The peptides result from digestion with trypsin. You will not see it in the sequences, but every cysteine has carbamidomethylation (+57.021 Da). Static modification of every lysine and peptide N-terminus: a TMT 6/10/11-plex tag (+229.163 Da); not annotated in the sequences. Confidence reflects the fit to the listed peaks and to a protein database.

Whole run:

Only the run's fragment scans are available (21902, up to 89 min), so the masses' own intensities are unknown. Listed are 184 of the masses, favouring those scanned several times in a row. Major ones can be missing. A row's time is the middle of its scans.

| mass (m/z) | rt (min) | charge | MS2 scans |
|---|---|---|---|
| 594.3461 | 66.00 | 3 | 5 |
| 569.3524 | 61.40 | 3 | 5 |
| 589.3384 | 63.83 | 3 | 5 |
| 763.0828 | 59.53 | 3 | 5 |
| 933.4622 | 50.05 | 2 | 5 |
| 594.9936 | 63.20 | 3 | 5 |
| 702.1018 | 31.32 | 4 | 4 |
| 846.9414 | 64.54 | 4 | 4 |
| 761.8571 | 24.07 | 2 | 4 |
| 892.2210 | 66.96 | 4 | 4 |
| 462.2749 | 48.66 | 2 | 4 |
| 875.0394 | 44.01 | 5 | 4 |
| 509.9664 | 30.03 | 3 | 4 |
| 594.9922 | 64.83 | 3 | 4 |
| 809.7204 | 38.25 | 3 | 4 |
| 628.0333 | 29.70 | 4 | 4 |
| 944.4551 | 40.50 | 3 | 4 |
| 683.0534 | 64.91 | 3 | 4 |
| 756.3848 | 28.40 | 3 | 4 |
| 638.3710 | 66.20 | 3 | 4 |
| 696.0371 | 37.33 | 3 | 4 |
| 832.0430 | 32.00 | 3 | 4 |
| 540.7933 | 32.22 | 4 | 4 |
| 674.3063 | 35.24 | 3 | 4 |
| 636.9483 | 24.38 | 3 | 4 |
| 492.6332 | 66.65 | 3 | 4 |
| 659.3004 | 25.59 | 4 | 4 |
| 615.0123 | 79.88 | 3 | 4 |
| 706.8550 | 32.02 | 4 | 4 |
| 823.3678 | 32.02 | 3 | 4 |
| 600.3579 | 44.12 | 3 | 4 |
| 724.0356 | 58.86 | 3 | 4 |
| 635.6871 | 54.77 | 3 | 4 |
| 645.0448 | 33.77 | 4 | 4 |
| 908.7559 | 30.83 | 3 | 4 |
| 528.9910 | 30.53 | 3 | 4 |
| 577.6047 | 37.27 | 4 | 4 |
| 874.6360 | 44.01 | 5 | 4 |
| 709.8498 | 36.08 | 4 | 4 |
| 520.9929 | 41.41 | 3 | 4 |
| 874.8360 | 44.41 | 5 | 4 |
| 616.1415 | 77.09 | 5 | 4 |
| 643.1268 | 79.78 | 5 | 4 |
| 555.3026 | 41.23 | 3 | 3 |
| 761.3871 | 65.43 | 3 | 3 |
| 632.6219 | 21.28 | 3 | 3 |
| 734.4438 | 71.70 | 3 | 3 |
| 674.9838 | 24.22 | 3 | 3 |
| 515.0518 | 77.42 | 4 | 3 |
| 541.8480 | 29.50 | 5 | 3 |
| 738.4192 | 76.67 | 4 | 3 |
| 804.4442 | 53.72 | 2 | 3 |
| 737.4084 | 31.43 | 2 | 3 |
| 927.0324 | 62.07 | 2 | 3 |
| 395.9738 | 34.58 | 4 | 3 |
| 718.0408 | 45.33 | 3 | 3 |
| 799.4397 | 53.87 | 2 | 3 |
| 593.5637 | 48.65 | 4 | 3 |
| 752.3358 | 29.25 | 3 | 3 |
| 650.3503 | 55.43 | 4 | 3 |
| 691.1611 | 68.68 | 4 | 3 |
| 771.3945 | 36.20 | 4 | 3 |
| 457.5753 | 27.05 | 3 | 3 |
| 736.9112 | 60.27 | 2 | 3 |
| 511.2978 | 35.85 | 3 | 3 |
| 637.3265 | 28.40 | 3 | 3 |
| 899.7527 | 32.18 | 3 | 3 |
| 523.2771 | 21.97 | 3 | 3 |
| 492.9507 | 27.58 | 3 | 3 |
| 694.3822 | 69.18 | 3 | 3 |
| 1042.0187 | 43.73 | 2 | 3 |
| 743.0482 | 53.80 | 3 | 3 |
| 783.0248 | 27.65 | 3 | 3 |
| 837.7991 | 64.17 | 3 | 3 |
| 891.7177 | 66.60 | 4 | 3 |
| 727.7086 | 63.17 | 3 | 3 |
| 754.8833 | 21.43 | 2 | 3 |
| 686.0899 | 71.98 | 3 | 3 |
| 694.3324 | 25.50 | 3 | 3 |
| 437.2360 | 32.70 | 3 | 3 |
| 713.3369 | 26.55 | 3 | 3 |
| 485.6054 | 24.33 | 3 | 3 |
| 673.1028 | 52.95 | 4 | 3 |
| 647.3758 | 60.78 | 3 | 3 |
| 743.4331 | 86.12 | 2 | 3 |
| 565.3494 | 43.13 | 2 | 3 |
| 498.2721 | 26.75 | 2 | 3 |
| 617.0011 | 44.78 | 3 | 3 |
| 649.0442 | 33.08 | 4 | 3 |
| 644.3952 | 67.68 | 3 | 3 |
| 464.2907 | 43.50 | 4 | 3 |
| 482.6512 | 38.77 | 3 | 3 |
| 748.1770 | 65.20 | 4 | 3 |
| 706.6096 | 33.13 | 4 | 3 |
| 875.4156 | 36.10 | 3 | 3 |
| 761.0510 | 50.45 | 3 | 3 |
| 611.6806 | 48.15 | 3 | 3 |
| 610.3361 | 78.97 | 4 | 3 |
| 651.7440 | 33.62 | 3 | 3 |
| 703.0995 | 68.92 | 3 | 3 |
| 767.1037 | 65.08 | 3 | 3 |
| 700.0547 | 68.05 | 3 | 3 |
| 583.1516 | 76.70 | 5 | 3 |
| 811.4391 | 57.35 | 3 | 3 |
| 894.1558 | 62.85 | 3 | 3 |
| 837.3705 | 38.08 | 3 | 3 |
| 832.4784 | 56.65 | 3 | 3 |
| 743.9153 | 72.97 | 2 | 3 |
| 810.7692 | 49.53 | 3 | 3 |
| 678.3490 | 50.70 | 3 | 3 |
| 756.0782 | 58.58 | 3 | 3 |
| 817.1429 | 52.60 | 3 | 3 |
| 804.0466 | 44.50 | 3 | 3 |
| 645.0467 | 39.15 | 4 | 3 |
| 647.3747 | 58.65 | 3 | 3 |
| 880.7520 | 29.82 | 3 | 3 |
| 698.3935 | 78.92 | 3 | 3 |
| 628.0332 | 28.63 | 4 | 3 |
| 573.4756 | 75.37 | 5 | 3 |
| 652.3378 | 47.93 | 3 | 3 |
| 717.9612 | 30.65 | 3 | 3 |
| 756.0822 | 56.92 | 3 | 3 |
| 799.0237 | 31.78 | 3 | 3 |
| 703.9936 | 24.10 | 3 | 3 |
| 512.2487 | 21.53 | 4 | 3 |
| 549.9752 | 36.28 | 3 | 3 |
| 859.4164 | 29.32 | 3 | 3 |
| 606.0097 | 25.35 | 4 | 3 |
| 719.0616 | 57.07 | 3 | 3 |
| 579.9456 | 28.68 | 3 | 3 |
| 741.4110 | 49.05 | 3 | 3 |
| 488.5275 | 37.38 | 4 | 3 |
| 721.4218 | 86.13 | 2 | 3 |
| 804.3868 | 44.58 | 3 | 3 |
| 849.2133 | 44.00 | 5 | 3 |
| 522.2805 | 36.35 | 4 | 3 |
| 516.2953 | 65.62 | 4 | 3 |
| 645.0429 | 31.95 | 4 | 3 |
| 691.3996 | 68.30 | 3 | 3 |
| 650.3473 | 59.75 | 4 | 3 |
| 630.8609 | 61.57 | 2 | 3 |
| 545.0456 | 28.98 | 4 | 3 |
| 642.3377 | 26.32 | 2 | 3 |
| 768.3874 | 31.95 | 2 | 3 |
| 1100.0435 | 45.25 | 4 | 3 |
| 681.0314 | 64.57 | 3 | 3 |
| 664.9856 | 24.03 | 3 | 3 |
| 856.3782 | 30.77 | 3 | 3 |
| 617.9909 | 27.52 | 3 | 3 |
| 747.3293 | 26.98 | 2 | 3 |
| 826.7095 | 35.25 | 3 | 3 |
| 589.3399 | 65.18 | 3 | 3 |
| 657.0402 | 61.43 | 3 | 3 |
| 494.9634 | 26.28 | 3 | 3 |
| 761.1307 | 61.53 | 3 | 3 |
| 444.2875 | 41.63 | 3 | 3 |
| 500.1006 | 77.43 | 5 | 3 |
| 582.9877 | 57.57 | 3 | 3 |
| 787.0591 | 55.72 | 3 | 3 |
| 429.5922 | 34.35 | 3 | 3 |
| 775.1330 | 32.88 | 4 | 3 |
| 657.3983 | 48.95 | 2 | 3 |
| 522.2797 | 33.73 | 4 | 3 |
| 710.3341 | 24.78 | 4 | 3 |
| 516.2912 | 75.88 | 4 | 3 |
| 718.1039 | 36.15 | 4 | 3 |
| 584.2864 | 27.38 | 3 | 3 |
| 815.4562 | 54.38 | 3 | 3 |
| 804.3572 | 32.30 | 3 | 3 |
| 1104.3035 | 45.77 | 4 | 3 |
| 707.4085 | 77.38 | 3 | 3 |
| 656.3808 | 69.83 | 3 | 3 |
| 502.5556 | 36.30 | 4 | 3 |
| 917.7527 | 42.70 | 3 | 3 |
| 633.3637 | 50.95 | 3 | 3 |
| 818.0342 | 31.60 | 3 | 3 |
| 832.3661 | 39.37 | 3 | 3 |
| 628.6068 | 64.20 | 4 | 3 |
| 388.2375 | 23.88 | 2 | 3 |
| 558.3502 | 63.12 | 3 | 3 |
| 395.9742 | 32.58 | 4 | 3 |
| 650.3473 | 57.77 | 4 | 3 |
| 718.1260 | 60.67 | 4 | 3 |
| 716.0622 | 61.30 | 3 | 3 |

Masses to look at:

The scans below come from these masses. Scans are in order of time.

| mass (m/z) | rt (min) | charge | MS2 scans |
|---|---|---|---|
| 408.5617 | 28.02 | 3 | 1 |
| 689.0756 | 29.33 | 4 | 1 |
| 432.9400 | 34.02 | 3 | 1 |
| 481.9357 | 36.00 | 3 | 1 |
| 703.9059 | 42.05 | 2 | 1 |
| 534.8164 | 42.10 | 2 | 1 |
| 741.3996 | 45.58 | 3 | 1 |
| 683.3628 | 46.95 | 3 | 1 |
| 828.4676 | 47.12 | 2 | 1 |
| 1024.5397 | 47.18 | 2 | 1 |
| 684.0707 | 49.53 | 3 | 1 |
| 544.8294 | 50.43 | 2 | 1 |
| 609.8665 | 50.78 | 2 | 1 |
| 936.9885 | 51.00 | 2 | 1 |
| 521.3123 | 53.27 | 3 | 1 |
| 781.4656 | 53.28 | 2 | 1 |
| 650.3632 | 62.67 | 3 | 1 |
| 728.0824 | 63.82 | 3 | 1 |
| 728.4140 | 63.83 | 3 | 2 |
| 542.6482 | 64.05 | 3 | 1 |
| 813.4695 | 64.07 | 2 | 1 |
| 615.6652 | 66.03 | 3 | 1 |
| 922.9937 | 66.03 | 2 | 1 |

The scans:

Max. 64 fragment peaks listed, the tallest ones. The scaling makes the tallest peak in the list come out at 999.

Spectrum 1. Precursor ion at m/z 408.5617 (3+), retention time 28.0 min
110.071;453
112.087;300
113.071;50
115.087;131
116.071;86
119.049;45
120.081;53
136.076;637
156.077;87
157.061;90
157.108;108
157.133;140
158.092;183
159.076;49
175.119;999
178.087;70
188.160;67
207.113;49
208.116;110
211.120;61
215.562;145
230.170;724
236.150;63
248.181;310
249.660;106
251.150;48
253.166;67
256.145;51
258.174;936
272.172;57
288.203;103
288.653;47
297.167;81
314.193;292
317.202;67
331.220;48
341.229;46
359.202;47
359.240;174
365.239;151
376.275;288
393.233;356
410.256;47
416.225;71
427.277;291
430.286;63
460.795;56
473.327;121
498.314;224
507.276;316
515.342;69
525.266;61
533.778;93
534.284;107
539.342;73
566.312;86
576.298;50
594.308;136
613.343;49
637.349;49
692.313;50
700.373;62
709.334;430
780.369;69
Identified fragments: 175.119 -> y1+, 258.174 -> y4++, 230.170 -> whole tag, 136.076 -> imm Y, 709.334 -> b4+, 393.233 -> b1+, 507.276 -> b2+, 112.087 -> imm R-NH3, 314.193 -> y2-NH3+, 427.277 -> y3-NH3+, 498.314 -> y4-NH3+, 158.092 -> y1-NH3+, 365.239 -> a1+, 594.308 -> b3+, 157.108 -> y1-H2O+, 249.660 -> y4-NH3++, 566.312 -> a3+, 416.225 -> y7++, 780.369 -> b5+, 515.342 -> y4+, 700.373 -> y6-NH3+, 576.298 -> b3-H2O+, 692.313 -> b4-NH3+, 613.343 -> y5-NH3+, 331.220 -> y2+, 359.202 -> y6++, 341.229 -> ALR internal
Call: YNSDALRR [99%]

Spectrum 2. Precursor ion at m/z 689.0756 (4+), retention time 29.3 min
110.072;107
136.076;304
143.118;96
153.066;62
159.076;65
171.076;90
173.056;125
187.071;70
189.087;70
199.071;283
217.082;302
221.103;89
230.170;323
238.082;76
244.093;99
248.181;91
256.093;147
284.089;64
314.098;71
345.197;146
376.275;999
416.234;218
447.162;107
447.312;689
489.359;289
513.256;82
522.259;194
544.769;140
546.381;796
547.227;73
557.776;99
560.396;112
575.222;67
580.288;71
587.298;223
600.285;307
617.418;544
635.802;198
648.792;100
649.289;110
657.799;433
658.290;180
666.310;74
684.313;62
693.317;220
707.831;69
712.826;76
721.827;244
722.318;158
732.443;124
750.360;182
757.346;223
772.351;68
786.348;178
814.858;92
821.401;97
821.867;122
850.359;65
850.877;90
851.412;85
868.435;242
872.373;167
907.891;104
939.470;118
Identified fragments: -
Call: none found

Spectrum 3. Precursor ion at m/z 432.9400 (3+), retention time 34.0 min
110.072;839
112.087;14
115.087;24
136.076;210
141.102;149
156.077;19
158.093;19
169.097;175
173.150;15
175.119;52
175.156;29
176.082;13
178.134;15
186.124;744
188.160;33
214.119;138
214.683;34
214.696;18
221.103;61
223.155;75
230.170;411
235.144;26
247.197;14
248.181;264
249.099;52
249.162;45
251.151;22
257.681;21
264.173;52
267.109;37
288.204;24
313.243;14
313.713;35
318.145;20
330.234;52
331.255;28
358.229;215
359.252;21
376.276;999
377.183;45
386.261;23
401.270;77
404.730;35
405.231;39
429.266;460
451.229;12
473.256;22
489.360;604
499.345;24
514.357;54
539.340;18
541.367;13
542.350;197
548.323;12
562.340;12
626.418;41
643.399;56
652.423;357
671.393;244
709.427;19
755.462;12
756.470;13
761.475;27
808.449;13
Identified fragments: 376.276 -> y1+, 110.072 -> imm H, 489.360 -> y2+, 429.266 -> b2+, 230.170 -> whole tag, 671.393 -> b4+, 358.229 -> b1+, 542.350 -> b3+, 401.270 -> a2+, 223.155 -> HI-CO internal, 643.399 -> a4+, 514.357 -> a3+, 249.099 -> EH-H2O internal, 330.234 -> a1+, 626.418 -> y3+, 267.109 -> EH internal, 313.713 -> y3++, 404.730 -> b5++, 251.151 -> HI internal, 359.252 -> y1-NH3+, 808.449 -> b5+, 451.229 -> AIEH internal, 755.462 -> y4+
Call: QAIEHIK [99%]

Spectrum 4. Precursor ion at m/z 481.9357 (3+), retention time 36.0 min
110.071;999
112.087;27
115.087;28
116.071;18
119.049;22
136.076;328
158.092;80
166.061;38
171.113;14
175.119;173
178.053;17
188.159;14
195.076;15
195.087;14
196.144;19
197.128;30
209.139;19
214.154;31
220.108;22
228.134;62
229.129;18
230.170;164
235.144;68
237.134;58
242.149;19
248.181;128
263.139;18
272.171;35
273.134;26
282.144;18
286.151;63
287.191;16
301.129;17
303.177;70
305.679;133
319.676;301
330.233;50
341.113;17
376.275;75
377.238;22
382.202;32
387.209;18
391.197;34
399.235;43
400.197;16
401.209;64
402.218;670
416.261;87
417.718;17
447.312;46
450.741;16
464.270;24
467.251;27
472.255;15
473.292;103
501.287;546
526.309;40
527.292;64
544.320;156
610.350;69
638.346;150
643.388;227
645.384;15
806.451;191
Identified fragments: 110.071 -> imm H, 402.218 -> b2+, 501.287 -> b3+, 136.076 -> imm Y, 319.676 -> b4++, 643.388 -> y6+, 806.451 -> y7+, 175.119 -> y1+, 230.170 -> whole tag, 544.320 -> y5+, 638.346 -> b4+, 473.292 -> a3+, 416.261 -> y4+, 158.092 -> y1-NH3+, 303.177 -> y3+, 610.350 -> a4+, 235.144 -> YV-CO internal, 527.292 -> y5-NH3+, 401.209 -> b5++, 286.151 -> y3-NH3+, 228.134 -> VQ internal, 237.134 -> VH internal, 399.235 -> y4-NH3+, 391.197 -> YVQ internal, 214.154 -> QI-CO internal, 112.087 -> imm R-NH3, 273.134 -> HY-CO internal, 242.149 -> QI internal, 209.139 -> VH-CO internal, 229.129 -> y2-NH3+, 263.139 -> YV internal, 301.129 -> HY internal, 287.191 -> b1+, 400.197 -> VHY internal, 450.741 -> b6++, 472.255 -> y8++, 171.113 -> IG internal
Call: GDVHYVQIGAR [99%]

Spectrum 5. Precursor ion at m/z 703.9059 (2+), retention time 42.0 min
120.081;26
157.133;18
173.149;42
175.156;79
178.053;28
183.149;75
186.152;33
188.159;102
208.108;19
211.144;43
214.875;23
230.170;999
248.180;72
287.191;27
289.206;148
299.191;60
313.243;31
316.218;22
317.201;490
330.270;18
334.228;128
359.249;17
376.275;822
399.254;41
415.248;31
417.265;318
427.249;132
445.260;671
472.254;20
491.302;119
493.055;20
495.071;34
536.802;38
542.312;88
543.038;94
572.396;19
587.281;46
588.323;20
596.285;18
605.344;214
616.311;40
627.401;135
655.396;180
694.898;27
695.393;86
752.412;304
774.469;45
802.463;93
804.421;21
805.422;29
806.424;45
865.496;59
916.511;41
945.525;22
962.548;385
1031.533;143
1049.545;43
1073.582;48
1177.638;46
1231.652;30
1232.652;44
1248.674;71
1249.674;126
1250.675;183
Identified fragments: 230.170 -> whole tag, 376.275 -> y1+, 445.260 -> b2+, 317.201 -> b1+, 962.548 -> y6+, 417.265 -> a2+, 752.412 -> y4+, 605.344 -> y3+, 655.396 -> b4+, 289.206 -> a1+, 1031.533 -> b7+, 627.401 -> a4+, 427.249 -> b2-H2O+, 491.302 -> y2+, 802.463 -> b5+, 542.312 -> b3+, 695.393 -> parent-NH3++, 183.149 -> PI-CO internal, 865.496 -> y5+, 1073.582 -> y7-NH3+, 587.281 -> PIFND internal, 774.469 -> a5+, 211.144 -> PI internal, 916.511 -> b6+, 536.802 -> y7-H2O++, 694.898 -> parent-H2O++, 120.081 -> imm F, 945.525 -> y6-NH3+, 588.323 -> y3-NH3+, 472.254 -> PIFN internal, 359.249 -> y1-NH3+
Call: SQPIFNDK [99%]

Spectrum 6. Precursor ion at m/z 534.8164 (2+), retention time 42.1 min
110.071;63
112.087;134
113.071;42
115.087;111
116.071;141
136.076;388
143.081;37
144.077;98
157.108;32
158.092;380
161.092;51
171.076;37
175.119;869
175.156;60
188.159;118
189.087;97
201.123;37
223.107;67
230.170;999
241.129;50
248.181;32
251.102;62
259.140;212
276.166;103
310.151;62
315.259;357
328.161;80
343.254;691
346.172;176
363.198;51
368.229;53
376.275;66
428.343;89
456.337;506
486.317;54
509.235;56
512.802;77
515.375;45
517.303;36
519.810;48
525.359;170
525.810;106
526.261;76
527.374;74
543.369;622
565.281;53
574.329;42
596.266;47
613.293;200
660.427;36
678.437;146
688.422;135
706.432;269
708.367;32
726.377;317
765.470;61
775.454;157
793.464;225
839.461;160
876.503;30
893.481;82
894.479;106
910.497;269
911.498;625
Identified fragments: 230.170 -> whole tag, 175.119 -> y1+, 343.254 -> b1+, 543.369 -> b3+, 456.337 -> b2+, 136.076 -> imm Y, 158.092 -> y1-NH3+, 315.259 -> a1+, 726.377 -> y6+, 706.432 -> b4+, 793.464 -> b5+, 259.140 -> y2-NH3+, 613.293 -> y5+, 346.172 -> y3-NH3+, 525.359 -> b3-H2O+, 775.454 -> b5-H2O+, 678.437 -> a4+, 688.422 -> b4-H2O+, 112.087 -> imm R-NH3, 525.810 -> parent-H2O++, 276.166 -> y2+, 189.087 -> ST internal, 428.343 -> a2+, 526.261 -> y4+, 223.107 -> SY-CO internal, 251.102 -> SY internal, 765.470 -> a5+, 509.235 -> y4-NH3+, 161.092 -> ST-CO internal, 363.198 -> y3+, 596.266 -> y5-NH3+, 515.375 -> a3+, 171.076 -> ST-H2O internal, 201.123 -> IS internal, 157.108 -> y1-H2O+, 708.367 -> y6-H2O+, 876.503 -> b6-H2O+
Call: LISYSTR [99%]

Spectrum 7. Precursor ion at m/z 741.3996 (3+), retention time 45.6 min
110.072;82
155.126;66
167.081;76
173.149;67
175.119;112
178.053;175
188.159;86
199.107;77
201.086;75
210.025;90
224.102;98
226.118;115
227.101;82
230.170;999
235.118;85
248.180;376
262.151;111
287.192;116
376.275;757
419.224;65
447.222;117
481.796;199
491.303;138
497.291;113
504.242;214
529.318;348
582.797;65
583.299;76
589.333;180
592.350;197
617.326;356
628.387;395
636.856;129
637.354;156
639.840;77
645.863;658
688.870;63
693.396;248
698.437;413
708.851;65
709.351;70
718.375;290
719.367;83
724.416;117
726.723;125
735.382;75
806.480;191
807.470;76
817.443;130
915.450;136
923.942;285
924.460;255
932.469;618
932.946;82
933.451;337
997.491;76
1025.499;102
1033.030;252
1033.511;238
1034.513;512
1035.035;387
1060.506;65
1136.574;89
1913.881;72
Identified fragments: 230.170 -> whole tag, 376.275 -> y1+, 645.863 -> y9++, 932.469 -> b7+, 617.326 -> b4+, 718.375 -> b5+, 693.396 -> y4+, 504.242 -> b3+, 481.796 -> y6++, 592.350 -> y3+, 806.480 -> y5+, 589.333 -> a4+, 637.354 -> y9-NH3++, 491.303 -> y2+, 915.450 -> b15-NH3++, 817.443 -> b6+, 636.856 -> y9-H2O++, 447.222 -> b2+, 287.192 -> b1+, 709.351 -> b11++ 13C, 708.851 -> b11++, 419.224 -> a2+
Call: GCGITVDQAERLTTDK [99%]

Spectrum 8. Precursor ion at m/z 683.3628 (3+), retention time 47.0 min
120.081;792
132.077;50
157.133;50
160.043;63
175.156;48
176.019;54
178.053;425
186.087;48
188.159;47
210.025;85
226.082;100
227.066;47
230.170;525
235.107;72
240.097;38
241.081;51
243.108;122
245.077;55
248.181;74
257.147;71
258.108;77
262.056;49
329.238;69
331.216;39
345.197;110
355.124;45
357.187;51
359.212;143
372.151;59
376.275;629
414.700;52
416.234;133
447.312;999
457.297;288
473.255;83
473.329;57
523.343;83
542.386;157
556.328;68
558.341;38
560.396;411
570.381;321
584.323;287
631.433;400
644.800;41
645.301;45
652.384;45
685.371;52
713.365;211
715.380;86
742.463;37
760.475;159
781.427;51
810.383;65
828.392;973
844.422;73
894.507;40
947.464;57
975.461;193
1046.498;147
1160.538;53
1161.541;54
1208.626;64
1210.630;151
Identified fragments: 447.312 -> y2+, 828.392 -> b6+, 120.081 -> imm F, 376.275 -> y1+, 230.170 -> whole tag, 560.396 -> y3+, 631.433 -> y4+, 584.323 -> b4+, 713.365 -> b5+, 975.461 -> b7+, 760.475 -> y5+, 542.386 -> y3-H2O+, 1046.498 -> b8+, 359.212 -> b1+, 416.234 -> b2+, 243.108 -> NQ internal, 258.108 -> QE internal, 556.328 -> a4+, 810.383 -> b6-H2O+, 372.151 -> NQE internal, 947.464 -> a7+, 245.077 -> ED internal, 1161.541 -> b9+ 13C, 1160.538 -> b9+, 685.371 -> a5+, 186.087 -> AN internal, 227.066 -> ED-H2O internal, 331.216 -> a1+, 240.097 -> QE-H2O internal, 742.463 -> y5-H2O+
Call: EGPAEDFANQEAIAK [99%]

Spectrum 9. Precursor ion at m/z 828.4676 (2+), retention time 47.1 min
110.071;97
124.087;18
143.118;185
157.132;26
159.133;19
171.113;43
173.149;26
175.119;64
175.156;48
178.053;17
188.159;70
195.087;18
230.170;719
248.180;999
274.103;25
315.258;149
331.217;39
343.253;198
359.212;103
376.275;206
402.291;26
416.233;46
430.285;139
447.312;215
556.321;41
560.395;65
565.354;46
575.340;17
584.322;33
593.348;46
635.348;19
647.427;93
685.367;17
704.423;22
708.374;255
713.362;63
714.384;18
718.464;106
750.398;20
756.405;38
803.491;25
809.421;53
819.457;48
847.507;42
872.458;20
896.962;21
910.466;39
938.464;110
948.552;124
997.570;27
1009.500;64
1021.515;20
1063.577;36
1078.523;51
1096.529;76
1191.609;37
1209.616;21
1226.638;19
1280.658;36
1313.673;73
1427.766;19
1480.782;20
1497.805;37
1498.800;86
Identified fragments: 230.170 -> whole tag, 708.374 -> b4+, 447.312 -> y2+, 376.275 -> y1+, 343.253 -> b1+, 315.258 -> a1+, 430.285 -> b2+, 948.552 -> y7+, 938.464 -> b6+, 718.464 -> y5+, 647.427 -> y4+, 1096.529 -> b8+, 1313.673 -> y10+, 560.395 -> y3+, 1009.500 -> b7+, 809.421 -> b5+, 1078.523 -> b8-H2O+, 819.457 -> parent-H2O++, 565.354 -> a3+, 593.348 -> b3+, 847.507 -> y6+, 910.466 -> a6+, 1191.609 -> b9-H2O+, 1063.577 -> y8+, 1280.658 -> b10+, 402.291 -> a2+, 1209.616 -> b9+, 1226.638 -> y9+, 575.340 -> b3-H2O+
Call: LSYDTEASIAK [99%]

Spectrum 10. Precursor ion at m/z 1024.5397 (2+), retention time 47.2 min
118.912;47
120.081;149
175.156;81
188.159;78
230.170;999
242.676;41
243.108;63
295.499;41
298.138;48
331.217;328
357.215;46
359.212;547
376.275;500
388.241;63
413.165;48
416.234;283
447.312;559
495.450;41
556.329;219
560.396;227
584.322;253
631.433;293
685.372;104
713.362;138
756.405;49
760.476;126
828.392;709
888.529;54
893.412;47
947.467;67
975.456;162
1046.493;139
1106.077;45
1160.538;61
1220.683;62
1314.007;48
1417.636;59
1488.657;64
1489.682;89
Same neutral mass as scan 8, at another charge and at about the same time. Shared peaks include that scan's b7+, b8+, b9+, y1+, y2+, y3+, y4+ and y5+.
Identified fragments: 230.170 -> whole tag, 828.392 -> b6+, 447.312 -> y2+, 359.212 -> b1+, 376.275 -> y1+, 331.217 -> a1+, 631.433 -> y4+, 416.234 -> b2+, 584.322 -> b4+, 560.396 -> y3+, 556.329 -> a4+, 975.456 -> b7+, 120.081 -> imm F, 1046.493 -> b8+, 713.362 -> b5+, 760.476 -> y5+, 685.372 -> a5+, 947.467 -> a7+, 243.108 -> NQ internal, 388.241 -> a2+, 1220.683 -> y9+, 1160.538 -> b9+, 1417.636 -> b11+, 888.529 -> y6+, 413.165 -> PAED internal, 298.138 -> PAE internal
Call: EGPAEDFANQEAIAK [99%]

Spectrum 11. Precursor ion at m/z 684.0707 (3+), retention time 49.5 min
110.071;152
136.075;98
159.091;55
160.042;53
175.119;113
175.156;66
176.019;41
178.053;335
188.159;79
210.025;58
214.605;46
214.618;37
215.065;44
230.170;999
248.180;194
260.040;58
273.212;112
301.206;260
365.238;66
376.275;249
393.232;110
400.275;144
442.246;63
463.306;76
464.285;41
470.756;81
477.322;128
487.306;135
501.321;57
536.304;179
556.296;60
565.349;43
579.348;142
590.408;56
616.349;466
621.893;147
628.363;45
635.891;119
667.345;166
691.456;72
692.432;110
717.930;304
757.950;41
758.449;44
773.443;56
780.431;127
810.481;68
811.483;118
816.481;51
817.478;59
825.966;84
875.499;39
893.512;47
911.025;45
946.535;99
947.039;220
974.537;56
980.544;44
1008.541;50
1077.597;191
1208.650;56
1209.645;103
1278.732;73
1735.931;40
Identified fragments: 230.170 -> whole tag, 616.349 -> b4+, 717.930 -> y8++, 301.206 -> b1+, 376.275 -> y1+, 1077.597 -> y7+, 536.304 -> y2+, 667.345 -> y3+, 400.275 -> b2+, 579.348 -> b7++, 487.306 -> b5++, 780.431 -> y4+, 635.891 -> b8++, 273.212 -> a1+, 692.432 -> b9++, 825.966 -> y10++, 501.321 -> b3+, 893.512 -> y5+, 758.449 -> b10++ 13C, 980.544 -> y6+, 757.950 -> b10++, 875.499 -> y11++
Call: AVTDKPSLLMCK [99%]

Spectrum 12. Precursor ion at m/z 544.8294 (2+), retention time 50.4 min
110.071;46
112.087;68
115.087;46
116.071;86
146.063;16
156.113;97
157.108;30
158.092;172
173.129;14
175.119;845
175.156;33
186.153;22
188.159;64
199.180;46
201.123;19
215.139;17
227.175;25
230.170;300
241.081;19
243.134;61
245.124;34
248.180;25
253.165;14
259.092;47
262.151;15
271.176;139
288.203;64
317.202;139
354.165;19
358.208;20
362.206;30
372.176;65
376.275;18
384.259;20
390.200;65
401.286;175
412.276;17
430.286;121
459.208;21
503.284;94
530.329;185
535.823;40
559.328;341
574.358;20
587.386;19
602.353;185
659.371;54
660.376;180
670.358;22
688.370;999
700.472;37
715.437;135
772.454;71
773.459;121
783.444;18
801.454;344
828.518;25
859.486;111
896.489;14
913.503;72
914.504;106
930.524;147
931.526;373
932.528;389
Identified fragments: 688.370 -> b4+, 175.119 -> y1+, 801.454 -> b5+, 559.328 -> b3+, 230.170 -> whole tag, 530.329 -> y4+, 660.376 -> a4+, 401.286 -> y3+, 158.092 -> y1-NH3+, 317.202 -> b1+, 271.176 -> y2-NH3+, 773.459 -> a5+, 430.286 -> b2+, 772.454 -> y6+, 112.087 -> imm R-NH3, 372.176 -> LEE internal, 288.203 -> y2+, 243.134 -> LE internal, 659.371 -> y5+, 259.092 -> EE internal, 199.180 -> II-CO internal, 535.823 -> parent-H2O++, 157.108 -> y1-H2O+, 227.175 -> II internal, 670.358 -> b4-H2O+, 384.259 -> y3-NH3+, 241.081 -> EE-H2O internal, 354.165 -> LEE-H2O internal, 783.444 -> b5-H2O+, 412.276 -> b2-H2O+, 215.139 -> LE-CO internal
Call: SLEEIIR [98%]
Looks chimeric with: CLVILSR (2+, m/z 545.34): 262.151 -> y2+, 503.284 -> b2+, 587.386 -> y5+, 602.353 -> b3+, 700.472 -> y6+, 715.437 -> b4+, 828.518 -> b5+

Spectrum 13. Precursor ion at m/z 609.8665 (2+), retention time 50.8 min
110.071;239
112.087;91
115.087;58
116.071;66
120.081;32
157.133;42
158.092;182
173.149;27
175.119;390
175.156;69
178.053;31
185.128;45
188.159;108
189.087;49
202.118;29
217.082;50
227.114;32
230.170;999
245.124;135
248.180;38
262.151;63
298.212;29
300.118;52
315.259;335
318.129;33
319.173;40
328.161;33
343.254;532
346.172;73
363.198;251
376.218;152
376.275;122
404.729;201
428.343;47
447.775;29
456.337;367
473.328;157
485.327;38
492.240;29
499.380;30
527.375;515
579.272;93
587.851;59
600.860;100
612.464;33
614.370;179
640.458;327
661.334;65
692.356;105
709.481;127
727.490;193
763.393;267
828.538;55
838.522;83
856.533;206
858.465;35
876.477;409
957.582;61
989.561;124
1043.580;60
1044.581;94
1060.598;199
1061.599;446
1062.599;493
Identified fragments: 230.170 -> whole tag, 343.254 -> b1+, 527.375 -> b3+, 876.477 -> y8+, 175.119 -> y1+, 456.337 -> b2+, 315.259 -> a1+, 640.458 -> b4+, 763.393 -> y7+, 363.198 -> y3+, 856.533 -> b6+, 727.490 -> b5+, 158.092 -> y1-NH3+, 245.124 -> y2-NH3+, 709.481 -> b5-H2O+, 692.356 -> y6+, 600.860 -> parent-H2O++, 579.272 -> y5+, 112.087 -> imm R-NH3, 838.522 -> b6-H2O+, 346.172 -> y3-NH3+, 262.151 -> y2+, 957.582 -> b7+, 828.538 -> a6+, 300.118 -> SET-H2O internal, 217.082 -> SE internal, 189.087 -> TS internal, 428.343 -> a2+, 185.128 -> LA internal, 157.133 -> LA-CO internal, 858.465 -> y8-H2O+, 612.464 -> a4+, 318.129 -> SET internal, 499.380 -> a3+, 492.240 -> y4+, 298.212 -> LAL internal
Call: LLALSETSR [99%]

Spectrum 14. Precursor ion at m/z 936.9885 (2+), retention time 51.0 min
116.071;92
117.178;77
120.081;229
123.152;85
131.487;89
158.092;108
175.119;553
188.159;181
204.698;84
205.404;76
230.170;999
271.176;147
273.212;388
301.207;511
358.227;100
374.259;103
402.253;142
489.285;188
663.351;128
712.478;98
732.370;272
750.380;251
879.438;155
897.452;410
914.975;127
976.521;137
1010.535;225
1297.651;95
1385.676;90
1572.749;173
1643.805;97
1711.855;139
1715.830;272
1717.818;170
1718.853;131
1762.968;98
Identified fragments: 230.170 -> whole tag, 175.119 -> y1+, 301.207 -> b1+, 897.452 -> b7+, 273.212 -> a1+, 732.370 -> b6-H2O+, 750.380 -> b6+, 120.081 -> imm F, 1010.535 -> b8+, 489.285 -> b3+, 1572.749 -> y14+, 879.438 -> b7-H2O+, 271.176 -> y2-NH3+, 402.253 -> b2+, 976.521 -> y8+, 663.351 -> b5+, 158.092 -> y1-NH3+, 374.259 -> a2+, 1297.651 -> y11+
Call: ATSSSSFLQCSSIIR [99%]

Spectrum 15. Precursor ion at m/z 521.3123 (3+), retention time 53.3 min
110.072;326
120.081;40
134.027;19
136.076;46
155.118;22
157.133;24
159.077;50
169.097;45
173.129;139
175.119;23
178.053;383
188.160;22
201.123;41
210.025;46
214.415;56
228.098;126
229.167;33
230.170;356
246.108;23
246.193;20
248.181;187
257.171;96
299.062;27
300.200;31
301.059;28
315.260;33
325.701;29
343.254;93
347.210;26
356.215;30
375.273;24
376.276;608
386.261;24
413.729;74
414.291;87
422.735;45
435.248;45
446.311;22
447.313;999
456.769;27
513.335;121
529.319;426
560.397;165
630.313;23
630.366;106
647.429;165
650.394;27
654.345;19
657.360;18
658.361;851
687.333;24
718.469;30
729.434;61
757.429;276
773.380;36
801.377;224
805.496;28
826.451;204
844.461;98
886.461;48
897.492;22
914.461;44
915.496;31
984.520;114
Identified fragments: 447.313 -> y2+, 658.361 -> b4+, 376.276 -> y1+, 529.319 -> b3+, 230.170 -> whole tag, 757.429 -> b5+, 826.451 -> b6-H2O+, 647.429 -> y4+, 560.397 -> y3+, 173.129 -> SL-CO internal, 228.098 -> SAS-H2O internal, 984.520 -> b8-H2O+, 630.366 -> a4+, 844.461 -> b6+, 343.254 -> b1+, 414.291 -> b2+, 729.434 -> a5+, 159.077 -> SA internal, 201.123 -> SL internal, 315.260 -> a1+, 915.496 -> b7+, 718.469 -> y5+, 805.496 -> y6+, 246.108 -> SAS internal, 897.492 -> b7-H2O+
Call: LADEVSASLAK [99%]

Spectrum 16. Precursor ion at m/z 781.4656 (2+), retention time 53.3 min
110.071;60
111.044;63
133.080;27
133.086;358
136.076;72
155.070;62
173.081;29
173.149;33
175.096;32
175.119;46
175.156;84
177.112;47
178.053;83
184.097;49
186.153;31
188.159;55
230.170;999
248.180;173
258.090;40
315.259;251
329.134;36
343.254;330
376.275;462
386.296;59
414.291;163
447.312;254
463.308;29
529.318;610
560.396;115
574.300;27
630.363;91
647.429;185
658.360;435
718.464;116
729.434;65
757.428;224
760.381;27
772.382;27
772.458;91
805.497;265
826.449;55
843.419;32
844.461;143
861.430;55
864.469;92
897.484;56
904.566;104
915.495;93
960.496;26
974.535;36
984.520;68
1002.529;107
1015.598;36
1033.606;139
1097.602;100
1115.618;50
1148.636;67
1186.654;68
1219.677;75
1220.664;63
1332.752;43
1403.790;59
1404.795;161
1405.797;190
Same neutral mass as scan 15, at another charge and at about the same time. Shared peaks include scan 15's b6+, b7+, y1+, y2+, y3+, y4+, y5+ and y6+.
Identified fragments: 230.170 -> whole tag, 529.318 -> b3+, 376.275 -> y1+, 658.360 -> b4+, 343.254 -> b1+, 805.497 -> y6+, 447.312 -> y2+, 315.259 -> a1+, 757.428 -> b5+, 647.429 -> y4+, 414.291 -> b2+, 844.461 -> b6+, 1033.606 -> y8+, 718.464 -> y5+, 560.396 -> y3+, 1002.529 -> b8+, 904.566 -> y7+, 1097.602 -> b9-H2O+, 915.495 -> b7+, 772.458 -> parent-H2O++, 630.363 -> a4+, 1219.677 -> y10+, 1186.654 -> b10+, 984.520 -> b8-H2O+, 1148.636 -> y9+, 729.434 -> a5+, 386.296 -> a2+, 897.484 -> b7-H2O+, 826.449 -> b6-H2O+, 1115.618 -> b9+, 1015.598 -> y8-H2O+, 974.535 -> a8+
Call: LADEVSASLAK [99%]

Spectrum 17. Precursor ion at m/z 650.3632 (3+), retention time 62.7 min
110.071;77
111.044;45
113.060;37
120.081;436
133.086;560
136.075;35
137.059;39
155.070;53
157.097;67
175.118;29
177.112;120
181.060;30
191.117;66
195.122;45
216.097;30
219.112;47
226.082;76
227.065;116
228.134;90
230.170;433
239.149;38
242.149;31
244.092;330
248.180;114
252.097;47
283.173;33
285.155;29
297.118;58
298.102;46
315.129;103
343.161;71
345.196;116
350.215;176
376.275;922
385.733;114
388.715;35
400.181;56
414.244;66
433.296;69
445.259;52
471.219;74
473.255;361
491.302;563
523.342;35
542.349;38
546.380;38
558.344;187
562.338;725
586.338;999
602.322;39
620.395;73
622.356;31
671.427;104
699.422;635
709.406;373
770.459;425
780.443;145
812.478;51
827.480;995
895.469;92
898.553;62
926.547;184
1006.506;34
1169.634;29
Identified fragments: 586.338 -> b3+, 827.480 -> b6+, 376.275 -> y1+, 562.338 -> y3+, 699.422 -> b4+, 491.302 -> y2+, 120.081 -> imm F, 230.170 -> whole tag, 770.459 -> b5+, 709.406 -> y4+, 473.255 -> b2+, 244.092 -> QD internal, 558.344 -> a3+, 926.547 -> b7+, 780.443 -> y5+, 345.196 -> b1+, 671.427 -> a4+, 315.129 -> QDA internal, 895.469 -> y6+, 228.134 -> VQ internal, 343.161 -> VQD internal, 157.097 -> GV internal, 191.117 -> AF-CO internal, 898.553 -> a7+, 400.181 -> GVQD internal, 445.259 -> a2+, 219.112 -> AF internal, 1006.506 -> y7-NH3+, 242.149 -> QL internal, 216.097 -> QD-CO internal, 285.155 -> GVQ internal, 1169.634 -> b9+
Call: DQLIAGVQDAFADK [99%]

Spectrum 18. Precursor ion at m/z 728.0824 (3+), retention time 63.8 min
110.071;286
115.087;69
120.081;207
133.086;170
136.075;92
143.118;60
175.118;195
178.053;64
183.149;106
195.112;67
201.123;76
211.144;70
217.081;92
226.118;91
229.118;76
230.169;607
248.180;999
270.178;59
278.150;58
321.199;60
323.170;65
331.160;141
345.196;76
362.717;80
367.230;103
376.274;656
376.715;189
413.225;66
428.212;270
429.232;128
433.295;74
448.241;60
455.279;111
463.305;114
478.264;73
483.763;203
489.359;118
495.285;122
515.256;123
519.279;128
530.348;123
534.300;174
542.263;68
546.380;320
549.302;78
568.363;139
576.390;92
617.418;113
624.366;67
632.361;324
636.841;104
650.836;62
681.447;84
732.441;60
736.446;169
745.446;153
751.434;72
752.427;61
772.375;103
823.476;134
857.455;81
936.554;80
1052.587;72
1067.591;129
Identified fragments: 230.169 -> whole tag, 632.361 -> b4+, 110.071 -> imm H, 175.118 -> y1+, 736.446 -> y6+, 745.446 -> b5+, 568.363 -> b4-CH4SO+, 823.476 -> y7+, 519.279 -> b3+, 455.279 -> b3-CH4SO+, 681.447 -> b5-CH4SO+, 936.554 -> y8+, 413.225 -> y3+, 448.241 -> b2+
Call: M[Oxidation]AALIQSGLDLSPIITHR as its M+1 isotope [99%]

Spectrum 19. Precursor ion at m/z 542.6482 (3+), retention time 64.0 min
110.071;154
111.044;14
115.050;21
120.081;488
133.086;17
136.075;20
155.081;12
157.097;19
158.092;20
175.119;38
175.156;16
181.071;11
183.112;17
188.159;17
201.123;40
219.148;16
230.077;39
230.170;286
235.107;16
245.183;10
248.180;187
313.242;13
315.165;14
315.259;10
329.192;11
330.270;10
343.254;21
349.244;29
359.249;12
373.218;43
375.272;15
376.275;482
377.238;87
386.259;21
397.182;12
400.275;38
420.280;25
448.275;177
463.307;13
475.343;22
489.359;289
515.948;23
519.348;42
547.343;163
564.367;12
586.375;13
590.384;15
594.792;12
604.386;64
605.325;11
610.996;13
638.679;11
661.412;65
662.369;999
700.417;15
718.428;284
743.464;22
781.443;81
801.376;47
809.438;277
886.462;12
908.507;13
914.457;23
Identified fragments: 662.369 -> b4+, 120.081 -> imm F, 376.275 -> y1+, 489.359 -> y2+, 230.170 -> whole tag, 718.428 -> y5+, 809.438 -> b5+, 448.275 -> b2+, 547.343 -> b3+, 377.238 -> b1+, 781.443 -> a5+, 661.412 -> y4+, 604.386 -> y3+, 519.348 -> a3+, 230.077 -> GGD internal, 349.244 -> a1+, 420.280 -> a2+, 115.050 -> GG internal, 157.097 -> VG internal, 700.417 -> y5-H2O+, 908.507 -> b6+, 586.375 -> y3-H2O+, 359.249 -> y1-NH3+, 245.183 -> y2++
Call: FAVDFVGGDLK [99%]

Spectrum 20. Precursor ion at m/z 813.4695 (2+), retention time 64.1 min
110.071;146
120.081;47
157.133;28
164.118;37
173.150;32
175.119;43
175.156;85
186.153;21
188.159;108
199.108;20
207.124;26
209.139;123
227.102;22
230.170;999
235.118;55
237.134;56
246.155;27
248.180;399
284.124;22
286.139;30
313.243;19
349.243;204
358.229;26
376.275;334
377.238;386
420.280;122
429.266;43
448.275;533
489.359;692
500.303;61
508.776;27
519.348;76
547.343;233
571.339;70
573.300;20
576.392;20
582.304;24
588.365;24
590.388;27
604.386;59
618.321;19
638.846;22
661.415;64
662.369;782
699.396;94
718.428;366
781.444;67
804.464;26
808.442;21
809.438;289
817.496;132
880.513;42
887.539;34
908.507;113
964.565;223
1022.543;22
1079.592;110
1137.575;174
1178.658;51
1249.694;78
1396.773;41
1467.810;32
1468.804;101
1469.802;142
Same neutral mass as scan 19, in a different charge state and at about the same time. The peaks in common include scan 19's b3+, b4+, b5+, b6+, y1+, y2+, y3+ and y5+.
Identified fragments: 230.170 -> whole tag, 662.369 -> b4+, 489.359 -> y2+, 448.275 -> b2+, 377.238 -> b1+, 718.428 -> y5+, 376.275 -> y1+, 809.438 -> b5+, 547.343 -> b3+, 964.565 -> y7+, 349.243 -> a1+, 1137.575 -> b9+, 817.496 -> y6+, 420.280 -> a2+, 908.507 -> b6+, 1079.592 -> y8+, 1249.694 -> y10+, 519.348 -> a3+, 781.444 -> a5+, 604.386 -> y3+, 1178.658 -> y9+, 120.081 -> imm F, 880.513 -> a6+, 286.139 -> AVD internal, 804.464 -> parent-H2O++, 1022.543 -> b8+
Call: FAVDFVGGDLK [99%]

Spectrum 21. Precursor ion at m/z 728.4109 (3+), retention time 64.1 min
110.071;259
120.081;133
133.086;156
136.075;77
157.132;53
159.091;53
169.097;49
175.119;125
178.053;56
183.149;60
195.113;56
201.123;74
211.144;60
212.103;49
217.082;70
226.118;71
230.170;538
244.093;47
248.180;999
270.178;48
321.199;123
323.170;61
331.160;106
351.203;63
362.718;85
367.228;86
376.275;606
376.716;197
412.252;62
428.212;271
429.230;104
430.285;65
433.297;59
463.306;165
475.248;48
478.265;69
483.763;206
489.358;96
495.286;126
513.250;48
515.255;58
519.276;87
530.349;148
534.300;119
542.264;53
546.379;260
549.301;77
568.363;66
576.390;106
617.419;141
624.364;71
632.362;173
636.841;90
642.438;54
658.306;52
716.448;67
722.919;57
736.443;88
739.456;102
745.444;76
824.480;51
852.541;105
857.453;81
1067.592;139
Identified fragments: 230.170 -> whole tag, 110.071 -> imm H, 632.362 -> b4+, 175.119 -> y1+, 736.443 -> y6+, 519.276 -> b3+, 857.453 -> b6-NH3+, 745.444 -> b5+, 568.363 -> b4-CH4SO+
Call: M[Oxidation]AALIQ[Deamidated]SGLDLSPIITHR as its M+1 isotope [25%]; M[Oxidation]AALIQSGLDLSPIITHR as its M+2 isotope [10%]; GPGEVIPGGNHSLYSLK [5%]

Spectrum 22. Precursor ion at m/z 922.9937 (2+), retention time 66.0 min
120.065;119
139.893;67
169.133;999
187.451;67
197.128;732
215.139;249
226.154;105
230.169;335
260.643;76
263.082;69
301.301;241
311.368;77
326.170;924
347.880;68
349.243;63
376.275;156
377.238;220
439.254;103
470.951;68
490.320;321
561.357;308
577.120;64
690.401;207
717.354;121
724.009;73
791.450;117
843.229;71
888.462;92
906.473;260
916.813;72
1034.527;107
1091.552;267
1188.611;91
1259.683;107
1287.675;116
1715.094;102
Identified fragments: 326.170 -> PVE internal, 230.169 -> whole tag, 490.320 -> b2+, 561.357 -> b3+, 1091.552 -> b8+, 906.473 -> b6+, 215.139 -> y2-H2O+, 377.238 -> b1+, 690.401 -> b4+, 120.065 -> y1+, 791.450 -> b5+, 1287.675 -> b10+, 1034.527 -> b7+, 1259.683 -> a10+, 439.254 -> PVEI internal, 888.462 -> b6-H2O+, 1188.611 -> b9+, 349.243 -> a1+
Call: FLAETDQGPVPVEIT [99%]

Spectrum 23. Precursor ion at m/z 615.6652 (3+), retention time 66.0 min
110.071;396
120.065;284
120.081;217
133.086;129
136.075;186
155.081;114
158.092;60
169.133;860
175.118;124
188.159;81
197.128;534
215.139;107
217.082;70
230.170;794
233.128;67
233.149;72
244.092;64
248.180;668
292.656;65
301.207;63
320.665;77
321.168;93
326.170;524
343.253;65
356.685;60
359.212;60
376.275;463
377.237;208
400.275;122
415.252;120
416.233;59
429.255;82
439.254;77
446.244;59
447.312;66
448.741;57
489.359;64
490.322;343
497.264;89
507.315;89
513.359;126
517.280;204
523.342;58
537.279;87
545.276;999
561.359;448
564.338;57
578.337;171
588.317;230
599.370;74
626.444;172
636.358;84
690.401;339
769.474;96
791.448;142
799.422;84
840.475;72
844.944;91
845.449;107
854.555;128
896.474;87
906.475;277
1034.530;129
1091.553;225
The same neutral mass as scan 22, at another charge and at about the same time. Recurring here: scan 22's b2+, b3+, b4+, b5+, b6+, b7+, b8+ and y1+.
Identified fragments: 230.170 -> whole tag, 326.170 -> PVE internal, 561.359 -> b3+, 490.322 -> b2+, 690.401 -> b4+, 120.065 -> y1+, 906.475 -> b6+, 1091.553 -> b8+, 120.081 -> imm F, 377.237 -> b1+, 791.448 -> b5+, 1034.530 -> b7+, 215.139 -> y2-H2O+, 439.254 -> PVEI internal, 233.149 -> y2+
Call: FLAETDQGPVPVEIT [99%]

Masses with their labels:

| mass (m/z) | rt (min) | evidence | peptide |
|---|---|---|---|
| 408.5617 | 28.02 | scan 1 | YNSDALRR |
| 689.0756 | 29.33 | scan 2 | unassigned |
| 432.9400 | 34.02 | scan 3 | QAIEHIK |
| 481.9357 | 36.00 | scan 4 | GDVHYVQIGAR |
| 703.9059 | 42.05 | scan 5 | SQPIFNDK |
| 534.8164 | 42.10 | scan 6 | LISYSTR |
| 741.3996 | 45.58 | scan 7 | GCGITVDQAERLTTDK |
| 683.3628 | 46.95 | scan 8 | EGPAEDFANQEAIAK |
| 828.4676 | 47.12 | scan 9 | LSYDTEASIAK |
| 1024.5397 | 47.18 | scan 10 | EGPAEDFANQEAIAK |
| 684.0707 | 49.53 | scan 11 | AVTDKPSLLMCK |
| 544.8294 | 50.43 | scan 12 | SLEEIIR |
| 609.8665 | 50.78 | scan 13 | LLALSETSR |
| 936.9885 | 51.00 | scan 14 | ATSSSSFLQCSSIIR |
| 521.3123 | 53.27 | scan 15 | LADEVSASLAK |
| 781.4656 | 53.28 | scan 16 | LADEVSASLAK |
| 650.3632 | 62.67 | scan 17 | DQLIAGVQDAFADK |
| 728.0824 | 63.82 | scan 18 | M[Oxidation]AALIQSGLDLSPIITHR as its M+1 isotope |
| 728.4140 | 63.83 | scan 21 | M[Oxidation]AALIQ[Deamidated]SGLDLSPIITHR as its M+1 isotope (only a guess) |
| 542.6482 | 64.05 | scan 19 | FAVDFVGGDLK |
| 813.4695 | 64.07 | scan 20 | FAVDFVGGDLK |
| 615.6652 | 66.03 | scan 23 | FLAETDQGPVPVEIT |
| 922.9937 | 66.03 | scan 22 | FLAETDQGPVPVEIT |